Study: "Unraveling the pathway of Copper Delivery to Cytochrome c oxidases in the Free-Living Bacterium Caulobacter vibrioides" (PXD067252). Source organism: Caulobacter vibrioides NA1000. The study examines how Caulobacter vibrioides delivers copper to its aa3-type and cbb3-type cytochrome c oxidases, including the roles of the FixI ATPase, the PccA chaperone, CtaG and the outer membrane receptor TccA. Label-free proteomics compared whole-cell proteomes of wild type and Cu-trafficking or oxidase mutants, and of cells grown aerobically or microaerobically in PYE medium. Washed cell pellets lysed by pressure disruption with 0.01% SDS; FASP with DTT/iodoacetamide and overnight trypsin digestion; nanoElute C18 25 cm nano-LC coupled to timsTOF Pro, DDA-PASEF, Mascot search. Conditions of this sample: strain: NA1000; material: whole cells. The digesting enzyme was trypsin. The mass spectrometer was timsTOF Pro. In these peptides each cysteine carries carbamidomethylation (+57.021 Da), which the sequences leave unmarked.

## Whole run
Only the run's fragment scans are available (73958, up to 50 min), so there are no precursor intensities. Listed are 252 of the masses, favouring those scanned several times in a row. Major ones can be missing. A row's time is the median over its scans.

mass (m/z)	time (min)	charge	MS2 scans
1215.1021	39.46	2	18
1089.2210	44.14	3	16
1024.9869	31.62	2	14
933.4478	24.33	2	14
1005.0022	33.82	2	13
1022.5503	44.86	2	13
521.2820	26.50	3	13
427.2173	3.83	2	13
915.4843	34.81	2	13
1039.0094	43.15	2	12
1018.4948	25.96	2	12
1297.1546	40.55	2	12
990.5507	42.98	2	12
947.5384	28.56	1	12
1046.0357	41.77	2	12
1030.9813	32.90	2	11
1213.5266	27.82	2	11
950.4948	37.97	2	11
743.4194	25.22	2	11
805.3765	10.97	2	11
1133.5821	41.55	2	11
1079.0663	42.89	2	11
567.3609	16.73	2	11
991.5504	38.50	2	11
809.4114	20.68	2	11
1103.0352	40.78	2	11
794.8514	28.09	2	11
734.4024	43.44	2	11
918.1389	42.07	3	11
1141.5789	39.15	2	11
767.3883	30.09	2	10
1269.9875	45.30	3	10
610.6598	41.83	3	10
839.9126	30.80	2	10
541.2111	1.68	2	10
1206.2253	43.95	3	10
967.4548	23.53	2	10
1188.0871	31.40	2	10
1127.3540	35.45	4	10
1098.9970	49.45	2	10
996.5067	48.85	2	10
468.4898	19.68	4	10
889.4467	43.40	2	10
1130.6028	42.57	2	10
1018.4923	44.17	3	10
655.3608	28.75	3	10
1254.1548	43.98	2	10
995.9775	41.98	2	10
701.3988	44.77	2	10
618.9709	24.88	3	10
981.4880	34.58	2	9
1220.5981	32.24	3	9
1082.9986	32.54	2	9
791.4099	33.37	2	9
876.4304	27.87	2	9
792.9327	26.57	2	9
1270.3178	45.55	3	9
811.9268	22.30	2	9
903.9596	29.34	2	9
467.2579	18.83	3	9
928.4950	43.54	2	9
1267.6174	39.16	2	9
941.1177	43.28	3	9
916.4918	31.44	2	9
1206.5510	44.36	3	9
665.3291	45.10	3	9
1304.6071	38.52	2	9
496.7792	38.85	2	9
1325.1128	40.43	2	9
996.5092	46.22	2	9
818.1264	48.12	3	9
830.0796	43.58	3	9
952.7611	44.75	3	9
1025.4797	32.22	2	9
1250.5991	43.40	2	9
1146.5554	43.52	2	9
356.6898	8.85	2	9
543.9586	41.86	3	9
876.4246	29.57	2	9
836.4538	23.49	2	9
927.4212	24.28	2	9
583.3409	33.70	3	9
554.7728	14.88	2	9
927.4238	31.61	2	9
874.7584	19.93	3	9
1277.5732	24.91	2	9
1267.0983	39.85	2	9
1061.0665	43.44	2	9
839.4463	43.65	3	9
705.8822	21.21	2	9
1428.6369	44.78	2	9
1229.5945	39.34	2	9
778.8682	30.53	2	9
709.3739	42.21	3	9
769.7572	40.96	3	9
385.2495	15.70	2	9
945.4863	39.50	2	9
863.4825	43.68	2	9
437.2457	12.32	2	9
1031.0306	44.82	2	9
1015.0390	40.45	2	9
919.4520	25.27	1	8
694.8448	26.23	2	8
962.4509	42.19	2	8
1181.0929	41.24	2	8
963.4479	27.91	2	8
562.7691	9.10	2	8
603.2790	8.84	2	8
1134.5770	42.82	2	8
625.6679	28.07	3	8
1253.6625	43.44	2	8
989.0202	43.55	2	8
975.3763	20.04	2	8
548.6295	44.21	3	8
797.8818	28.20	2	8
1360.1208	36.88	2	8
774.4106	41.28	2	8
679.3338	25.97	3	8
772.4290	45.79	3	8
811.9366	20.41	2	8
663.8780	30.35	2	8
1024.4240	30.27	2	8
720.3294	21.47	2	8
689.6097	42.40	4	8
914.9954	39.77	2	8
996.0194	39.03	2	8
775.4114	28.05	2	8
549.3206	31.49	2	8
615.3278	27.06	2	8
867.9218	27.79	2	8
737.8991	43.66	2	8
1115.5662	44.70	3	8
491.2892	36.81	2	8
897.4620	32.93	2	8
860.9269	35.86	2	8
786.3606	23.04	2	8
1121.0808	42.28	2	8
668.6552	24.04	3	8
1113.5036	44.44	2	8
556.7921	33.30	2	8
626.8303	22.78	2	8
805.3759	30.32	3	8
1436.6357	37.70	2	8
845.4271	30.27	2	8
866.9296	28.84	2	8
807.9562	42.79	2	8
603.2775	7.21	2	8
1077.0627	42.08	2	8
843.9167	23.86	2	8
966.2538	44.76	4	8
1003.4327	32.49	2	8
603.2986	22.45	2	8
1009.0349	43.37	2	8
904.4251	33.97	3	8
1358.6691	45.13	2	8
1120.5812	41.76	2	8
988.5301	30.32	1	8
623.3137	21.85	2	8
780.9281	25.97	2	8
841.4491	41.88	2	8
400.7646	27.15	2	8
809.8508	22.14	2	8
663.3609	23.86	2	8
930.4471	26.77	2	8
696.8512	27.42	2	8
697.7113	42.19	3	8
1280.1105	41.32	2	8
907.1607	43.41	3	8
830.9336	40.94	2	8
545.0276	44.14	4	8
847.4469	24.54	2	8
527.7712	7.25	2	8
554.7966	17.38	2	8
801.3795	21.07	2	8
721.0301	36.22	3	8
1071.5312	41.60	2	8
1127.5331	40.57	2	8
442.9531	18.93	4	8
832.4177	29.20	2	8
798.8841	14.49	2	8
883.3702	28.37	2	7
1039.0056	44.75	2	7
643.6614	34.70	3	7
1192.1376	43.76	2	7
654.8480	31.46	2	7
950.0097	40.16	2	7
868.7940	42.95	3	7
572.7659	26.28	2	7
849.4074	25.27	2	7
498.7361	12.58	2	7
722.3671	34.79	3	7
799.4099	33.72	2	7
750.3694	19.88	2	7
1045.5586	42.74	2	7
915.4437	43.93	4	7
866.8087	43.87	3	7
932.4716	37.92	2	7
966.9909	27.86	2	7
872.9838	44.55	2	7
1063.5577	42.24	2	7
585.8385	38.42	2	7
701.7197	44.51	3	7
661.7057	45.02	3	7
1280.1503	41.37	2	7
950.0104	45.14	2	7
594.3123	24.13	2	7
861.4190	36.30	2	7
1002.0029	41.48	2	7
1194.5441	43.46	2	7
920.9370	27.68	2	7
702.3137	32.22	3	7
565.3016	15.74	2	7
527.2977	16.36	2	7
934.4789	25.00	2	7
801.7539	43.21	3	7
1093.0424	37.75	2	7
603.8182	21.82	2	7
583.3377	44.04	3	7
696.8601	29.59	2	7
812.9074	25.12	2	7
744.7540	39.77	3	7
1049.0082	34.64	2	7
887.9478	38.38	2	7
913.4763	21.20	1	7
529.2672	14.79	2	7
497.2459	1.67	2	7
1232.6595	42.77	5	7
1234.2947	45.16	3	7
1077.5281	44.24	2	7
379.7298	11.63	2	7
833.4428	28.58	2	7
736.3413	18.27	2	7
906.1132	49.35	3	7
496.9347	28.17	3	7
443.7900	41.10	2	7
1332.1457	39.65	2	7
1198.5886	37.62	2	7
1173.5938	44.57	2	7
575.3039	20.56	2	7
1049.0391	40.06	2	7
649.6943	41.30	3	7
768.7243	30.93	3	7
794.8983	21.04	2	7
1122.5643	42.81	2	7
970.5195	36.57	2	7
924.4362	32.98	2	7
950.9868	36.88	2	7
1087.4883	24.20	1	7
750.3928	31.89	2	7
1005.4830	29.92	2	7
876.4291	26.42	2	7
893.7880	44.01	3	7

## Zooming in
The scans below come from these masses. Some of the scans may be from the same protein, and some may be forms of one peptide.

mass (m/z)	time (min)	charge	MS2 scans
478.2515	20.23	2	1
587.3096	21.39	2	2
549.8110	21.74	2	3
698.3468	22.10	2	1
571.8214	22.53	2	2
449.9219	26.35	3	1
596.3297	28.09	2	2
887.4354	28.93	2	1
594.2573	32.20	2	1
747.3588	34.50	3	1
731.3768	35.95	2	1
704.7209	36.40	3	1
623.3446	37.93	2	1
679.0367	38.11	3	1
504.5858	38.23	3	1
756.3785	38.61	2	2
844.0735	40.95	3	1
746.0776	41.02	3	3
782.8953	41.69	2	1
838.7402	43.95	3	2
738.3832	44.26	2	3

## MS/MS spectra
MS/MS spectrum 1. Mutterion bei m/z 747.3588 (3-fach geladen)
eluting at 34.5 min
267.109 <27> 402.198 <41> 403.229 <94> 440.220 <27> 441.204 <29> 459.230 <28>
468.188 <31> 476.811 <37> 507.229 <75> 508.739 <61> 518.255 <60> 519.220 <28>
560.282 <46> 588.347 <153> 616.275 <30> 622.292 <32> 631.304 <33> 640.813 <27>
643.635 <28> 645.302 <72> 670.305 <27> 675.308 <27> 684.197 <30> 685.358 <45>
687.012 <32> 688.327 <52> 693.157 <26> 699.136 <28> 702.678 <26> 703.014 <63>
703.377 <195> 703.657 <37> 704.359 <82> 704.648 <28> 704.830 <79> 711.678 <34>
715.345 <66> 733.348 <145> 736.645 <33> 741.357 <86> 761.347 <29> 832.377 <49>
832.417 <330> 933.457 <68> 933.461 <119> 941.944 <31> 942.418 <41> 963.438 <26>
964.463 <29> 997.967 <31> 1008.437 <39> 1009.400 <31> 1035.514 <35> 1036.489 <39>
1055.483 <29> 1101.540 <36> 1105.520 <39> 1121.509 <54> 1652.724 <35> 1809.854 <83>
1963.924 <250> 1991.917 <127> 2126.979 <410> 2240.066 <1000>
Ions assigned: no assignments
Plausible peptides: unknown

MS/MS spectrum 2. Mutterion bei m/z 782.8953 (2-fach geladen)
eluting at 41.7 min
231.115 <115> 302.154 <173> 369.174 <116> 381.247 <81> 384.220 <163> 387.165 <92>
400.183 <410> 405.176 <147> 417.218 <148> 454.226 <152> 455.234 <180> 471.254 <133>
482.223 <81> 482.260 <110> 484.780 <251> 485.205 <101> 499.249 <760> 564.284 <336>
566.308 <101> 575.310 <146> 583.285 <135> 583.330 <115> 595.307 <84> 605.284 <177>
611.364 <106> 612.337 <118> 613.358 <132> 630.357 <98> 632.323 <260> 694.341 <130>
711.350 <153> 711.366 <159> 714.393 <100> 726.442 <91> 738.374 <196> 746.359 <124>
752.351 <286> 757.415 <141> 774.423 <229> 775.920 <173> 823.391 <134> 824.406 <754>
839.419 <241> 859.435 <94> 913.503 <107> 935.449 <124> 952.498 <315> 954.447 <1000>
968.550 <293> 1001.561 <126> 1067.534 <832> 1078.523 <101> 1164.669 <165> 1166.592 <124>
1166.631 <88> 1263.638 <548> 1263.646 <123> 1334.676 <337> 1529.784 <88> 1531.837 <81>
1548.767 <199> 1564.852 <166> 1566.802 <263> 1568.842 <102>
Ions assigned:
231.12 b2
302.15 b3
381.25 int(APVI)
605.28 y6
611.36 b6
632.32 y12^2
752.35 y7
823.39 y8
954.45 y9
1067.53 y10
1166.59 y11
1263.64 y12
1334.68 y13
Plausible peptides:
1) MVAPVIMAFGSDAQK	0.99
Source protein: Acyl-CoA dehydrogenase (CCNA_02215, A0A0H3C9U5)
Likely interfering peptide: DLGNVIESYTEVAR, 2+, precursor 783.39. Ions: b4 400.18, b5 499.25, y5 575.31, b6 612.34, y6 738.37

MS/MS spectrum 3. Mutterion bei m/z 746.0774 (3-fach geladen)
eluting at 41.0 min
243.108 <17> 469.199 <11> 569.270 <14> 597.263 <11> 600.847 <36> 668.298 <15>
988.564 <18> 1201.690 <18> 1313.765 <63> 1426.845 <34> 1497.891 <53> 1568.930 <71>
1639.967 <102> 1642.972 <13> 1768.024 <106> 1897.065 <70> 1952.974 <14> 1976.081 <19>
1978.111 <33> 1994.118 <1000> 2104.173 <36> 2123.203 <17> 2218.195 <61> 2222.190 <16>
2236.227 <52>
Ions assigned:
243.11 b3
469.20 b5
569.27 a6
597.26 b6
600.85 y11^2
668.30 b7
988.56 y19-H2O^2
1313.77 y12
1426.85 y13
1497.89 y14
1568.93 y15
1639.97 y16
1768.02 y17
1897.07 y18
1994.12 y19
2104.17 y20-H2O
2236.23 p
Plausible peptides:
1) GGQPEQAAAILGRPFAIEGVVR	0.90
Source protein: Riboflavin biosynthesis protein (CCNA_00740, A0A0H3C659)

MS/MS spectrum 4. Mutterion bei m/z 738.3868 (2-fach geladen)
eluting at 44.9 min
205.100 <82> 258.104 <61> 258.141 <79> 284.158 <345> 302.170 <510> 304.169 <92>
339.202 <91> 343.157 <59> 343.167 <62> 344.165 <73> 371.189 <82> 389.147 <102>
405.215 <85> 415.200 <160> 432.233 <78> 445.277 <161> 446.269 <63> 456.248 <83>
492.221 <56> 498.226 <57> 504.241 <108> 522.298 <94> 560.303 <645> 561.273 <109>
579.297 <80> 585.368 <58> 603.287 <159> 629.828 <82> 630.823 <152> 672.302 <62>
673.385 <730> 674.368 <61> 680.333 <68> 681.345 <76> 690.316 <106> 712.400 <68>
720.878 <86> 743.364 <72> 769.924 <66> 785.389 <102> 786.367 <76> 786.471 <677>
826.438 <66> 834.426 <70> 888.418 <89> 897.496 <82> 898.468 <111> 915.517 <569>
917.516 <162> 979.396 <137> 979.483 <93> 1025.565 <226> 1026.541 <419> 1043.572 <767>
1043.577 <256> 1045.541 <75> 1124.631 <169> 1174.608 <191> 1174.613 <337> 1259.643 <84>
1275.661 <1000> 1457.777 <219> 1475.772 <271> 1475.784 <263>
Ions assigned: no assignments
Plausible peptides: unassigned

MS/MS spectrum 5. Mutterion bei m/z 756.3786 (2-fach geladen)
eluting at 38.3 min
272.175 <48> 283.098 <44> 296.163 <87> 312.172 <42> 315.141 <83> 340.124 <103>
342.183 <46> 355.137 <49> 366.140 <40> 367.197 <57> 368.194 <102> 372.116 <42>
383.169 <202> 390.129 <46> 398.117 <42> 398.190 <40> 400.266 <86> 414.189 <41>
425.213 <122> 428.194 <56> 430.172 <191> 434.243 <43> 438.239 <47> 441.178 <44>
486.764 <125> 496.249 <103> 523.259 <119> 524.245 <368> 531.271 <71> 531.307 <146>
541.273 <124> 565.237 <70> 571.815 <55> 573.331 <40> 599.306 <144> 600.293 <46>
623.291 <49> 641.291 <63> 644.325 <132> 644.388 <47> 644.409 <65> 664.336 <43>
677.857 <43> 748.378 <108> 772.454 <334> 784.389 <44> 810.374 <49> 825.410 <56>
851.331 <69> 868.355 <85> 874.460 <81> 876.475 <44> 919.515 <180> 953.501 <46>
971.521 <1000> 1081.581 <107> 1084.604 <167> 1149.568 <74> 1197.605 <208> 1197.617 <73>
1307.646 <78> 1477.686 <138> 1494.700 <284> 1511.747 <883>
Ions assigned:
272.18 y2
315.14 b2
400.27 y3
430.17 b3
531.31 y4
599.31 y9^2
644.39 y5
772.45 y6
851.33 b6-NH3
868.36 b6
919.52 y7
1197.61 y9
1307.65 y10-H2O
1511.75 p
Plausible peptides:
1) WQDYFQLMKPR	0.99
Source protein: Protoheme IX farnesyltransferase (ctaB, Q9A301)

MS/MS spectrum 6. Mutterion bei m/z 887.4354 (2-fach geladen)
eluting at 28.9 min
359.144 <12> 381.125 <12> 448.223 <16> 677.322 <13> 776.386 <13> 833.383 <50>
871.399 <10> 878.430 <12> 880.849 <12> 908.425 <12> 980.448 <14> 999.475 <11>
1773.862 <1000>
Ions assigned:
448.22 b4
677.32 b6
776.39 b7
878.43 p-H2O^2
1773.86 p
Plausible peptides:
1) KGFDTQVYTTSEIER	0.60
Source protein: 3-isopropylmalate dehydrogenase (leuB, Q9ABN3), if the peptide is right

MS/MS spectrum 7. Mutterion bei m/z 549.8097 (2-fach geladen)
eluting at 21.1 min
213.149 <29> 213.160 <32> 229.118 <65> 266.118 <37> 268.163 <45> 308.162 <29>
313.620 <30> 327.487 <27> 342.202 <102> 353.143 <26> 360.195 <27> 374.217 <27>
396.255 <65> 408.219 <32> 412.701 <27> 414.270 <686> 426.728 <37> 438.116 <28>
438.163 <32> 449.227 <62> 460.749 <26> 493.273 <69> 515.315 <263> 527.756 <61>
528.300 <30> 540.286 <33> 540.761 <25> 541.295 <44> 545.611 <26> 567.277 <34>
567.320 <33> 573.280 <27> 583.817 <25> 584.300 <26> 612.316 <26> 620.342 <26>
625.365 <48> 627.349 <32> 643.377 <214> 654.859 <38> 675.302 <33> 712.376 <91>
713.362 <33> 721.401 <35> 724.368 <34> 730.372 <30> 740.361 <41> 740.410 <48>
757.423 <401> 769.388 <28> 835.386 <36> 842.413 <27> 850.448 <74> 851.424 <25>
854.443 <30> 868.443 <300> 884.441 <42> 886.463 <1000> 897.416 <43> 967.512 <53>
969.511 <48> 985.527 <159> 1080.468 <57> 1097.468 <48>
Ions assigned:
213.16 b2
229.12 int(VE)
268.16 int(PGL)
342.20 b3
414.27 y4
493.27 y9^2
515.32 y5
541.30 p-NH3^2
567.28 b5-NH3
584.30 b5
625.37 y6-H2O
643.38 y6
757.42 y7
868.44 y8-H2O
886.46 y8
967.51 y9-H2O
985.53 y9
Plausible peptides:
1) IVENQTPGLK	0.99
Source protein: Ring hydroxylating diooxygenase (CCNA_00774, A0A0H3C7S2)

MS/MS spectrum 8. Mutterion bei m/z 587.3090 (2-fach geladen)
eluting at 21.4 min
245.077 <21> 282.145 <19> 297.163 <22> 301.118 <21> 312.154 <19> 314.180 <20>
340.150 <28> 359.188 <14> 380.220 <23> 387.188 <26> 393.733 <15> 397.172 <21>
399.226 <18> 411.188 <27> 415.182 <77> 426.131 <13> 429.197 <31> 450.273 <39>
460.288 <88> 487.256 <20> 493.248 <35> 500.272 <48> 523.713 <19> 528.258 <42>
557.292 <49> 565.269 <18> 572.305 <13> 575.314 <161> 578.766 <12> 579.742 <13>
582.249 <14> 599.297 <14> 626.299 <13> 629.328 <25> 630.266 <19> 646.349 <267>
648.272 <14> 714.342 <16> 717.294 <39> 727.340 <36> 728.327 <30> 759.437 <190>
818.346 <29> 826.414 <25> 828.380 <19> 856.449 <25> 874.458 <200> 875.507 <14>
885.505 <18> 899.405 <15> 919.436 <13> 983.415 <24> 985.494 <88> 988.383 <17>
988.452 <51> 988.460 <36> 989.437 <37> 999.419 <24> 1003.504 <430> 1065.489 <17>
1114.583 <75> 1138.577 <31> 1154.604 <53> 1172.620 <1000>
Ions assigned:
245.08 int(ED)
282.15 b3-H2O
314.18 int(GQK)
380.22 y7^2
387.19 a4
397.17 b4-H2O
415.18 b4
429.20 int(EDLA)
460.29 y4
493.25 y9-H2O^2
500.27 a5
528.26 b5
575.31 y5
599.30 b6
629.33 y6-NH3
646.35 y6
714.34 b7
759.44 y7
856.45 y8-H2O
874.46 y8
899.41 b9
985.49 y9-H2O
1003.50 y9
Plausible peptides:
1) GIEDLADGQKK	0.99
Source protein: 3-isopropylmalate dehydrogenase (leuB, Q9ABN3)

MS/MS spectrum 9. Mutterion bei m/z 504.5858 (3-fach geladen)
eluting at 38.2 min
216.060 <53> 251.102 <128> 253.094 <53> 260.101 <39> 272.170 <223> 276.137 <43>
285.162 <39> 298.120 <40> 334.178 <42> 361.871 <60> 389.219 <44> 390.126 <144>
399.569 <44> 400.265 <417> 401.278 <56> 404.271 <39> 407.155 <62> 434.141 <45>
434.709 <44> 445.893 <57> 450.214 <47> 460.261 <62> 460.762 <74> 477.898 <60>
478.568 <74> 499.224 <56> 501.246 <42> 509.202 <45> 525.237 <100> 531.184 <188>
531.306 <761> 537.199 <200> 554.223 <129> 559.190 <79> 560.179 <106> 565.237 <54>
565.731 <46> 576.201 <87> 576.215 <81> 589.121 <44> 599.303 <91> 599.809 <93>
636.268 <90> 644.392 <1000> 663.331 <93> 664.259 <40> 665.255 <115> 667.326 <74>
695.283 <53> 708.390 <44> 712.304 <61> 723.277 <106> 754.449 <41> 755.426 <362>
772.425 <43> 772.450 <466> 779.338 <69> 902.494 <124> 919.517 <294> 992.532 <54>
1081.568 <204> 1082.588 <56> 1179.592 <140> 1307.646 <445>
Same neutral mass as scan 5, in a different charge state and at about the same time. Shared peaks include scan 5's y2, y3, y4, y5, y6, y7 and y9^2.
Ions assigned:
272.17 y2
298.12 b2-NH3
389.22 int(FQL)
400.27 y3
407.16 int(QDY)
460.26 y7^2
531.31 y4
554.22 int(QDYF)
576.22 b4-NH3
599.30 y9^2
599.81 y9^2 isotope
644.39 y5
663.33 y10^2
723.28 b5-NH3
755.43 y6-NH3
772.45 y6
902.49 y7-NH3
919.52 y7
1082.59 y8
1179.59 y9-H2O
1307.65 y10-H2O
Plausible peptides:
1) WQDYFQLMKPR	0.99
Source protein: Protoheme IX farnesyltransferase (ctaB, Q9A301)

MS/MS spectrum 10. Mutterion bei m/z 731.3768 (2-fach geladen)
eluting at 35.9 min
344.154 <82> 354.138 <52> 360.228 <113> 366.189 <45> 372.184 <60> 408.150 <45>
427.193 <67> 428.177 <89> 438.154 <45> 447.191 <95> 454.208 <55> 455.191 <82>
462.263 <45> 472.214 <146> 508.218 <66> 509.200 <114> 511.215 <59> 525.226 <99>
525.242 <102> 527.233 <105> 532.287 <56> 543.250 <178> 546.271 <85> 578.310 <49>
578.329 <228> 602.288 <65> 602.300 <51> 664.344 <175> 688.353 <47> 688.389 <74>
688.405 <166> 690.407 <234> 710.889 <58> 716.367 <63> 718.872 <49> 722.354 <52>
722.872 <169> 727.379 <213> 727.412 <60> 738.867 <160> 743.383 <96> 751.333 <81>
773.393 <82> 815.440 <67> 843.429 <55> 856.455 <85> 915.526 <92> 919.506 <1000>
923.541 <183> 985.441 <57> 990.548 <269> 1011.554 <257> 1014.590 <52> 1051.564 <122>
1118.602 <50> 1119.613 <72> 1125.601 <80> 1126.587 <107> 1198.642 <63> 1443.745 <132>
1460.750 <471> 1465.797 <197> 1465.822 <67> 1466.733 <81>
Ions assigned:
344.15 b4
360.23 y4
454.21 b5-H2O
455.19 b5-NH3
472.21 b5
525.24 b6-H2O
543.25 b6
578.33 y6
722.87 p-NH3^2
919.51 y9
990.55 y10
1118.60 y11
Plausible peptides:
1) ATGNQAPMIAFGGVK	0.90
Source protein: 2-hydroxychromene-2-carboxylate isomerase (CCNA_00680, A0A0H3C7J7)

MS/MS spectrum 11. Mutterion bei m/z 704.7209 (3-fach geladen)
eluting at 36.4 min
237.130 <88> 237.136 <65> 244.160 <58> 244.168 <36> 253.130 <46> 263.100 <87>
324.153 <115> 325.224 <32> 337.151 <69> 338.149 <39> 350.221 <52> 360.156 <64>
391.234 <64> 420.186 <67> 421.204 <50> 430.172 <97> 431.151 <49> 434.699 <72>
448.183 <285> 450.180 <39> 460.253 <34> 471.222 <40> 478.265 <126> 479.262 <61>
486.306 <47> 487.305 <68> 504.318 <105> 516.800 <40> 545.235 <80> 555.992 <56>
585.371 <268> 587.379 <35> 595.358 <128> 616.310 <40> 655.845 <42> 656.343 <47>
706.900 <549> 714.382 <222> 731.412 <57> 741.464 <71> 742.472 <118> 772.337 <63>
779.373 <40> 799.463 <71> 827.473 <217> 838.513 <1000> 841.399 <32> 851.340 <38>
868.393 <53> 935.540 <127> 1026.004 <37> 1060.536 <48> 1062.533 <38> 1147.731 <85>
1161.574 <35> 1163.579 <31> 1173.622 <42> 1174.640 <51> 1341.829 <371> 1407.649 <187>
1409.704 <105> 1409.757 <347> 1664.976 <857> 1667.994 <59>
Ions assigned:
244.17 y2
263.10 b2
391.23 int(PPPV)
420.19 a4
430.17 b4-H2O
431.15 b4-NH3
448.18 b4
486.31 y5
504.32 int(PPPVI)
545.24 b5
585.37 y6
741.46 y8
838.51 y9
868.39 b8
1147.73 y12
1161.57 b11
1341.83 y14
1664.98 y17
Plausible peptides:
1) FDGQPPEPPPVIPGVVGGKPK	0.99
Source protein: Ring hydroxylating diooxygenase (CCNA_00774, A0A0H3C7S2)

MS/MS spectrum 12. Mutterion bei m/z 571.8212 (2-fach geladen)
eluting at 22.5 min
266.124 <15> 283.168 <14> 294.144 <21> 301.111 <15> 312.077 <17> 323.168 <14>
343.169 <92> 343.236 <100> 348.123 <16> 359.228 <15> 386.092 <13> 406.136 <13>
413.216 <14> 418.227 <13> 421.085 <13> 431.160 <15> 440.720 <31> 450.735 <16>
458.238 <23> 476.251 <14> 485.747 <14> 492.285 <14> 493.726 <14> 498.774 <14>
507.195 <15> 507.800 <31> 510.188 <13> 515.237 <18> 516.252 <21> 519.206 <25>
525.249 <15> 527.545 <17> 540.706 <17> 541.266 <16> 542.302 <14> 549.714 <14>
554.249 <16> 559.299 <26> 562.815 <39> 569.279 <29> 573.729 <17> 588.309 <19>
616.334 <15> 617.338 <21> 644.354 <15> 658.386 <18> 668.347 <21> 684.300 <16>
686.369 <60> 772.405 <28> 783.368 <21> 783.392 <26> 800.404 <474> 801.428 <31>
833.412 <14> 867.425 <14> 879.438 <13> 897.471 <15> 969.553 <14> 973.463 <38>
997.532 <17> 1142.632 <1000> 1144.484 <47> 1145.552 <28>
Ions assigned:
343.17 b3
343.24 y3
440.72 b8-NH3^2
498.77 b9^2
562.82 p-H2O^2
569.28 b5-H2O
668.35 b6-H2O
686.37 b6
783.37 b7-NH3
800.40 b7
879.44 b8-H2O
897.47 b8
Plausible peptides:
1) EGRPFVNPVK	0.95
Source protein: Ring hydroxylating diooxygenase (CCNA_00774, A0A0H3C7S2)

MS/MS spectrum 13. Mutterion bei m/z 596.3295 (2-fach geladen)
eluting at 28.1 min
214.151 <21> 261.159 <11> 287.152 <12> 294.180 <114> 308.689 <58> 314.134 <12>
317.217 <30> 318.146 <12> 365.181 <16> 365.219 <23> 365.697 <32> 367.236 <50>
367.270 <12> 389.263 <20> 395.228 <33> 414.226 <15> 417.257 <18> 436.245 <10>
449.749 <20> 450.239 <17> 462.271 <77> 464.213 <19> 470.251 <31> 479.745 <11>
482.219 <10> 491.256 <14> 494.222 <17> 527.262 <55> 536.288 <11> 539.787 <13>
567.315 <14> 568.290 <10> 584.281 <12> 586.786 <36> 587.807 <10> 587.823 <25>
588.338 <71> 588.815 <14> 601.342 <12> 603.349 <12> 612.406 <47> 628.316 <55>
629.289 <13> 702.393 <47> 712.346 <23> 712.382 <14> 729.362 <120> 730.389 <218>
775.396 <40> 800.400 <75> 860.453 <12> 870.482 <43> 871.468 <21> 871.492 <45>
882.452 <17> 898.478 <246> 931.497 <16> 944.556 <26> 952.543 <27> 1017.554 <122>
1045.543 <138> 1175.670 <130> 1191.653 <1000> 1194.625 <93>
Ions assigned:
261.16 b2
287.15 y5-H2O^2
294.18 y2
314.13 int(PSE)
365.22 y3
365.70 b6^2
389.26 a3
414.23 b7^2
417.26 b3
462.27 y4
539.79 y9^2
587.82 p-NH3^2
601.34 b5
629.29 int(PSEPAF)
702.39 a6
712.38 b6-H2O
730.39 b6
775.40 y7
870.48 a8
871.49 a8 isotope
898.48 b8
931.50 y8
1017.55 a9
1045.54 b9
1191.65 p
Plausible peptides:
1) LFRPSEPAFK	0.99
Source protein: Riboflavin biosynthesis protein (CCNA_00740, A0A0H3C659)

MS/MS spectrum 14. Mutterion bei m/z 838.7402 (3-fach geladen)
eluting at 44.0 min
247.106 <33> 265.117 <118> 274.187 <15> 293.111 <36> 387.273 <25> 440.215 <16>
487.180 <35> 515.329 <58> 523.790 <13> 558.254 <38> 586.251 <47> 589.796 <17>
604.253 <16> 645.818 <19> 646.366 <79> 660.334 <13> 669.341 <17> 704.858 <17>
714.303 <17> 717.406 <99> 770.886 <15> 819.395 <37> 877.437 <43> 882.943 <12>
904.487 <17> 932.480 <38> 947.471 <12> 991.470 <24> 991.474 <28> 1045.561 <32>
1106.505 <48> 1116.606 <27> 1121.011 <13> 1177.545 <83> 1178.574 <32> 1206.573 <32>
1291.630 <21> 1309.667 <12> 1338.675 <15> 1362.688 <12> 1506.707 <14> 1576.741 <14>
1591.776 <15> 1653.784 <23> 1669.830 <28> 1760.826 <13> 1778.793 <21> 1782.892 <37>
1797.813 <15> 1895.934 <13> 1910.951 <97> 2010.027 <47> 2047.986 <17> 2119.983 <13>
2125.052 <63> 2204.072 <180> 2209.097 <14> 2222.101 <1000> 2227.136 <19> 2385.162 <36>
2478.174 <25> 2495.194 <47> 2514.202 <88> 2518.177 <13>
Ions assigned:
265.12 a2
274.19 y2
293.11 b2
387.27 y3
440.22 int(PDVQ)
487.18 b4-H2O
515.33 y4
586.25 b5-H2O
604.25 b5
645.82 y11^2
646.37 y5
660.33 b11-H2O^2
669.34 b11^2
704.86 b12^2
714.30 b6-H2O
717.41 y6
770.89 y13^2
819.40 b14^2
877.44 y7
882.94 y15-H2O^2
947.47 y16-NH3^2
991.47 y8
1106.51 y9
1121.01 b19^2
1177.55 y10
1206.57 b10-H2O
1506.71 b13-NH3
1669.83 y14
1782.89 y15
1797.81 b15
1910.95 y16
2010.03 y17
2125.05 y18
2204.07 y19-H2O
2222.10 y19
2385.16 y20
2514.20 p
Plausible peptides:
1) EYPDVQLEHILADNCAMQLVR	0.99
Source protein: 3-isopropylmalate dehydrogenase (leuB, Q9ABN3)

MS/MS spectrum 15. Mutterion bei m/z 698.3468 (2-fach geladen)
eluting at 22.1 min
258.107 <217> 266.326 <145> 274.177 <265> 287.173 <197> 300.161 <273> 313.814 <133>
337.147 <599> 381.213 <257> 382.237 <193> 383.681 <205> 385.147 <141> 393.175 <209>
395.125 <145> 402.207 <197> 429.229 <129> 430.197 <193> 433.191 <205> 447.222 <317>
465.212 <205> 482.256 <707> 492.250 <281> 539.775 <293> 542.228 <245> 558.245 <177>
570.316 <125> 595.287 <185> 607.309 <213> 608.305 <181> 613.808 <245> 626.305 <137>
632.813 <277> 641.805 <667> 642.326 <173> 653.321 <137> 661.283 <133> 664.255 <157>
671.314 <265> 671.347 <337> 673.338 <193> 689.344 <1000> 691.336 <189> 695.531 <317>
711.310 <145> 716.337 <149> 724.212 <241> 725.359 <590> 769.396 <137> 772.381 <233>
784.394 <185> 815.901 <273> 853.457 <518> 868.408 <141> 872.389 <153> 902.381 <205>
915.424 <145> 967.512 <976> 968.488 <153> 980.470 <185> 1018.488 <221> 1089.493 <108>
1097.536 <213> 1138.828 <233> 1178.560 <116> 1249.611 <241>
Ions assigned:
300.16 b3
381.21 y3
482.26 y4
539.78 y9-H2O^2
632.81 y11-H2O^2
641.81 y11^2
653.32 b6-H2O
671.35 b6
689.34 p-H2O^2
725.36 y6
853.46 y7
967.51 y8
1178.56 b10
Plausible peptides:
1) IGEENKGWTYAK	0.99
Source protein: Acyl-CoA dehydrogenase (CCNA_02215, A0A0H3C9U5)

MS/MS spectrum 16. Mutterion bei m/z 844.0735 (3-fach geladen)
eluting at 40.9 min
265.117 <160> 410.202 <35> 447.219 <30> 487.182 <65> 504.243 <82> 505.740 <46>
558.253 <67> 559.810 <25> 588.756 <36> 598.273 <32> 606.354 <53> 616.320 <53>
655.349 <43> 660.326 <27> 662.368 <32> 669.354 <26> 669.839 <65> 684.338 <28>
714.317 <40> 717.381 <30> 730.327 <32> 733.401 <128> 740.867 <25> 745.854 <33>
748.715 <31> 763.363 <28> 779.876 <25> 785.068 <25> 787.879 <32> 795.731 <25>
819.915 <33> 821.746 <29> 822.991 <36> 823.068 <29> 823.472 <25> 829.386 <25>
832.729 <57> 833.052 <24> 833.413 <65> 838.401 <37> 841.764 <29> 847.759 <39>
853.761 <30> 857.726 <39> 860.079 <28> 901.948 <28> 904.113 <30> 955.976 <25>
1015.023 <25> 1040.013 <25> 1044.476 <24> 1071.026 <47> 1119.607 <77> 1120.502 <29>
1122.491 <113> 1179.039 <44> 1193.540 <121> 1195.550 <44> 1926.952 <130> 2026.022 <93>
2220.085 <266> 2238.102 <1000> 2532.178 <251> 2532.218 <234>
Compared with scan 14, this peptide measures about 16.00 Da heavier. Shifted by that mass: that scan's y5 to 662.37, y6 to 733.40, y9 to 1122.49, y10 to 1193.54, y16 to 1926.95.
Ions assigned:
265.12 a2
447.22 y7^2
487.18 b4-H2O
504.24 y8^2
588.76 y10-NH3^2
662.37 y5
714.32 b6-H2O
733.40 y6
838.40 p-NH3^3
1071.03 y18^2
1120.50 b19-NH3^2
1122.49 y9
1193.54 y10
1926.95 y16
2026.02 y17
2220.09 y19-H2O
2238.10 y19
Plausible peptides:
1) EYPDVQLEHILADNCAM(ox)QLVR	0.99
Source protein: 3-isopropylmalate dehydrogenase (leuB, Q9ABN3)

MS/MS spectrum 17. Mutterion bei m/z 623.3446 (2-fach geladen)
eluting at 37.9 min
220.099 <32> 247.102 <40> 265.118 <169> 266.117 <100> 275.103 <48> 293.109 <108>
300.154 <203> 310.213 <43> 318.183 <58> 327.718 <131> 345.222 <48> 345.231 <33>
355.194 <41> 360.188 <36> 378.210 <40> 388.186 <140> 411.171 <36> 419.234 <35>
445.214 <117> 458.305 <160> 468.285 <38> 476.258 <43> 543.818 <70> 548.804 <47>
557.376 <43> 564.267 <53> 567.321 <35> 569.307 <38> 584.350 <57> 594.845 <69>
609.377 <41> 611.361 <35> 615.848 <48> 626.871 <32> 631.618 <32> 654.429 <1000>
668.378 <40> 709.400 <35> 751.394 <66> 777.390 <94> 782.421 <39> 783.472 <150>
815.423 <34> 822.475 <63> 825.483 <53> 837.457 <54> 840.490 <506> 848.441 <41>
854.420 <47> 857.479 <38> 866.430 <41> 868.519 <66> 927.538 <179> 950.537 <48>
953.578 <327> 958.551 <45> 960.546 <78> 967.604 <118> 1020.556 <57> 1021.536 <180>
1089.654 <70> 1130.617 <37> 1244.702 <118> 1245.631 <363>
Ions assigned:
265.12 a2
275.10 b2-H2O
293.11 b2
300.15 int(LGE)
310.21 int(PVL)
327.72 y6^2
345.22 y3
388.19 b3-H2O
445.21 b4-H2O
458.31 y4
468.29 y9-H2O^2
557.38 y5
654.43 y6
783.47 y7
822.48 y8-H2O
840.49 y8
953.58 y9
Plausible peptides:
1) EYLGEPVLLGR	0.99
Source protein: Ring hydroxylating diooxygenase (CCNA_00774, A0A0H3C7S2)

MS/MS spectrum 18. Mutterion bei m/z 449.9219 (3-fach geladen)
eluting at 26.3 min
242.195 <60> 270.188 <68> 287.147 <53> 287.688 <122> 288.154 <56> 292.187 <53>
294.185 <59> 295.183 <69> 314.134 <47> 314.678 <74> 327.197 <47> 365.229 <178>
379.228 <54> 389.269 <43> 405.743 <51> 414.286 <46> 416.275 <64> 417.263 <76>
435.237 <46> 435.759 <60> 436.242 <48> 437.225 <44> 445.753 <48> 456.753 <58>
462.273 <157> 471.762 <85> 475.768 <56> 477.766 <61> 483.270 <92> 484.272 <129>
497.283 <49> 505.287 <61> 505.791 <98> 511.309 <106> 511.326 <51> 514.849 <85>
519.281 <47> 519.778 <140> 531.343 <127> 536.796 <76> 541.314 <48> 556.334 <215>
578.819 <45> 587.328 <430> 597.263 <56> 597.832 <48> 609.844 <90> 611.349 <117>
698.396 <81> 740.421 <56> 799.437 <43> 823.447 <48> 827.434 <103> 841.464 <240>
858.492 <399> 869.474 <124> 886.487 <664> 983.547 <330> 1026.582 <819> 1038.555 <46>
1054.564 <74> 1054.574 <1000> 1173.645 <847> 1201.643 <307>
Relative to scan 13, the neutral mass is about 156.10 Da heavier. Recurring here: scan 13's y2 and y4. Moved by the same mass: scan 13's b2 to 417.26 (b3 here), b6 to 886.49 (b7 here), b8 to 1054.57 (b9 here), b9 to 1201.64 (b10 here).
Ions assigned:
242.20 a2
270.19 b2
294.19 y2
314.13 int(PSE)
327.20 b5-NH3^2
379.23 b6^2
389.27 a3
417.26 b3
435.24 b7-NH3^2
462.27 y4
483.27 b8-H2O^2
519.28 b9-NH3^2
556.33 b4-NH3
587.33 y10-H2O^2
740.42 b6-NH3
858.49 a7
869.47 b7-NH3
886.49 b7
983.55 b8
1026.58 a9
1054.57 b9
1173.65 y10-H2O
1201.64 b10
Plausible peptides:
1) RLFRPSEPAFK	0.99
Source protein: Riboflavin biosynthesis protein (CCNA_00740, A0A0H3C659)

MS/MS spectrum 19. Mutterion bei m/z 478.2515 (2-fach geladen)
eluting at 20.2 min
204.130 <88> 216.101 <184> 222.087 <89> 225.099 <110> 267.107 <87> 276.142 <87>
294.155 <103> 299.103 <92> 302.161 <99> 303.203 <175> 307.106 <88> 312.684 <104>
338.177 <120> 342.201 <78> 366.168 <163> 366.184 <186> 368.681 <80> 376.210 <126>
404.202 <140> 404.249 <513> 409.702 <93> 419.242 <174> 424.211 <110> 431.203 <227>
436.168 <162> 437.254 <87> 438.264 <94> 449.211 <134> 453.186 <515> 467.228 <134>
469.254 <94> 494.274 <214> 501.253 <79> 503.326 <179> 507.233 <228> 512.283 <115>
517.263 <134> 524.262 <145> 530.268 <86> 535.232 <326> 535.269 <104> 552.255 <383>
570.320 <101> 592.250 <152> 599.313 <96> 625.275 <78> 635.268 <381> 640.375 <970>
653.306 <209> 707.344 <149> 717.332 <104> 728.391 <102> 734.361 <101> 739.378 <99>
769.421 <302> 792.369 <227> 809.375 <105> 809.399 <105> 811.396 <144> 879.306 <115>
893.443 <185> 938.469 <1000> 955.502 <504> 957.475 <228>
Ions assigned:
204.13 y2
303.20 y3
376.21 y7-H2O^2
404.25 y4
453.19 b3
469.25 p-H2O^2
503.33 y5
524.26 a4
552.26 b4
640.38 y6
653.31 b5
734.36 b6-H2O
769.42 y7
809.40 b7
955.50 p
Plausible peptides:
1) WEHVTVGK	0.99
Source protein: Ring hydroxylating diooxygenase (CCNA_00774, A0A0H3C7S2)

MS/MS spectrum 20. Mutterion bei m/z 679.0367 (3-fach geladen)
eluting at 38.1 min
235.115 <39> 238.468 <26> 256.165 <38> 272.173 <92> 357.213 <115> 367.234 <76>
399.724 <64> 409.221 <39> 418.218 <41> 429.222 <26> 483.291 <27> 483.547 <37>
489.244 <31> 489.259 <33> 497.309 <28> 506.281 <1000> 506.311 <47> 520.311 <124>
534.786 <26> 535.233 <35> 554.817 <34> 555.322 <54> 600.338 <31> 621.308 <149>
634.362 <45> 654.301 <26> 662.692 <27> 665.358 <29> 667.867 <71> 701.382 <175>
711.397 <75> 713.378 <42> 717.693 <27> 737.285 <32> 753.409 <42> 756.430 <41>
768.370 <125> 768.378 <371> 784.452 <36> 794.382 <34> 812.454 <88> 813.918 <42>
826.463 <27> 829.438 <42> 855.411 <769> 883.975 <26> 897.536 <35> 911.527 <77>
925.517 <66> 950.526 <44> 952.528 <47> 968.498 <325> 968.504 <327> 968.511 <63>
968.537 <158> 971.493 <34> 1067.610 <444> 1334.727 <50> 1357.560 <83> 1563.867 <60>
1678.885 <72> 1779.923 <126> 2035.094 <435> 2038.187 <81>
Ions assigned:
256.17 b3
272.17 y2
357.21 b4
367.23 int(PLGV)
399.72 b8^2
489.26 y4-NH3
506.28 y4
600.34 b6
621.31 y5
634.36 b13^2
667.87 y12^2
701.38 b7
768.38 y6
855.41 y7
911.53 b9
950.53 b10-H2O
968.50 y8
968.54 b10
1067.61 b11
1334.73 y12
1563.87 y14
1678.89 y15
1779.92 y16
2035.09 p
Plausible peptides:
1) AALTDKTPLGVISFDPHPR	0.99
Source protein: Riboflavin biosynthesis protein (CCNA_00740, A0A0H3C659)

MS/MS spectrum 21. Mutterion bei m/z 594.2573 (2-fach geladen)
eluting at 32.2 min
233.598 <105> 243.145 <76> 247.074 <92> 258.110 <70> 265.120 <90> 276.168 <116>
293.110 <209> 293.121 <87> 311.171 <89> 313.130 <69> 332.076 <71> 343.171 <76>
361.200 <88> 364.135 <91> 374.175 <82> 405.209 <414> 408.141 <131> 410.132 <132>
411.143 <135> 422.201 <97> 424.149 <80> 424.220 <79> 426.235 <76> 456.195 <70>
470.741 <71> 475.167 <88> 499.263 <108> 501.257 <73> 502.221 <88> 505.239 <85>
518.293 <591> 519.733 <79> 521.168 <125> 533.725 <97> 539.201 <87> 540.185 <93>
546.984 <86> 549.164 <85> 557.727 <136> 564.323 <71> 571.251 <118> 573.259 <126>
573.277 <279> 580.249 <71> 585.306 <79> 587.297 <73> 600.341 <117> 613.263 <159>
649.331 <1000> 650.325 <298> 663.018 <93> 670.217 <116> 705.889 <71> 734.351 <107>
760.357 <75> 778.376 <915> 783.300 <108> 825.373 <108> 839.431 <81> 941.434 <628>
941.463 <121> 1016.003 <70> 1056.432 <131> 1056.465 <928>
Ions assigned:
247.07 b2
265.12 int(YE-CO)
276.17 y2
293.11 int(YE)
374.18 int(EML)
405.21 y3
408.14 int(DYE)
410.13 b3
518.29 y4
519.73 y8-H2O^2
521.17 b4-H2O
649.33 y5
670.22 b5
760.36 y6-H2O
778.38 y6
783.30 b6
941.43 y7
1056.47 y8
Plausible peptides:
1) MDYEMLETR	0.99
Source protein: 2-hydroxychromene-2-carboxylate isomerase (CCNA_00680, A0A0H3C7J7)

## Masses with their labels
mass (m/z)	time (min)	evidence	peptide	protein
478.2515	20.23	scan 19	WEHVTVGK	Ring hydroxylating diooxygenase (A0A0H3C7S2)
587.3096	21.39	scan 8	GIEDLADGQKK	leuB
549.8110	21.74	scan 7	IVENQTPGLK	Ring hydroxylating diooxygenase (A0A0H3C7S2)
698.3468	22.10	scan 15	IGEENKGWTYAK	Acyl-CoA dehydrogenase (A0A0H3C9U5)
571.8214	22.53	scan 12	EGRPFVNPVK	Ring hydroxylating diooxygenase (A0A0H3C7S2)
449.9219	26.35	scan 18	RLFRPSEPAFK	Riboflavin biosynthesis protein (A0A0H3C659)
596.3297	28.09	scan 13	LFRPSEPAFK	Riboflavin biosynthesis protein (A0A0H3C659)
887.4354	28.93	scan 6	KGFDTQVYTTSEIER (uncertain)	leuB, if the peptide is right
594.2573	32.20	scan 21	MDYEMLETR	2-hydroxychromene-2-carboxylate isomerase (A0A0H3C7J7)
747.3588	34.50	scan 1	unknown	-
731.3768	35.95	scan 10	ATGNQAPMIAFGGVK	2-hydroxychromene-2-carboxylate isomerase (A0A0H3C7J7)
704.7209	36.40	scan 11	FDGQPPEPPPVIPGVVGGKPK	Ring hydroxylating diooxygenase (A0A0H3C7S2)
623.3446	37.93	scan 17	EYLGEPVLLGR	Ring hydroxylating diooxygenase (A0A0H3C7S2)
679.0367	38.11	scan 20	AALTDKTPLGVISFDPHPR	Riboflavin biosynthesis protein (A0A0H3C659)
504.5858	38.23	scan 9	WQDYFQLMKPR	ctaB
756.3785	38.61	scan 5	WQDYFQLMKPR	ctaB
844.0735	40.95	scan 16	EYPDVQLEHILADNCAM(ox)QLVR	leuB
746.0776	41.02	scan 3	GGQPEQAAAILGRPFAIEGVVR	Riboflavin biosynthesis protein (A0A0H3C659)
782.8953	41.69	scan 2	MVAPVIMAFGSDAQK	Acyl-CoA dehydrogenase (A0A0H3C9U5)
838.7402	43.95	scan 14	EYPDVQLEHILADNCAMQLVR	leuB
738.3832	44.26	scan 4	unknown	-

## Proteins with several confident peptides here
- Scans 2 and 15: 2 peptides of Acyl-CoA dehydrogenase (CCNA_02215, A0A0H3C9U5). These scans cover residues 98-112 and 233-244 of its 403 residues.
- Scans 3, 13, 18 and 20: 4 peptides of Riboflavin biosynthesis protein (CCNA_00740, A0A0H3C659). These scans cover residues 43-72 and 177-198 of its 313 residues.
- Scans 7, 11, 12, 17 and 19: 5 peptides of Ring hydroxylating diooxygenase (CCNA_00774, A0A0H3C7S2). These scans cover residues 46-56, 147-167, 254-261, 312-321 and 352-361 of its 369 residues.
- Scans 8, 14 and 16: 2 peptides of 3-isopropylmalate dehydrogenase (leuB, Q9ABN3). These scans cover residues 142-152 and 208-228 of its 350 residues. Scan 6 may belong here too.
- Scans 10 and 21: 2 peptides of 2-hydroxychromene-2-carboxylate isomerase (CCNA_00680, A0A0H3C7J7). These scans cover residues 57-71 and 74-82 of its 211 residues.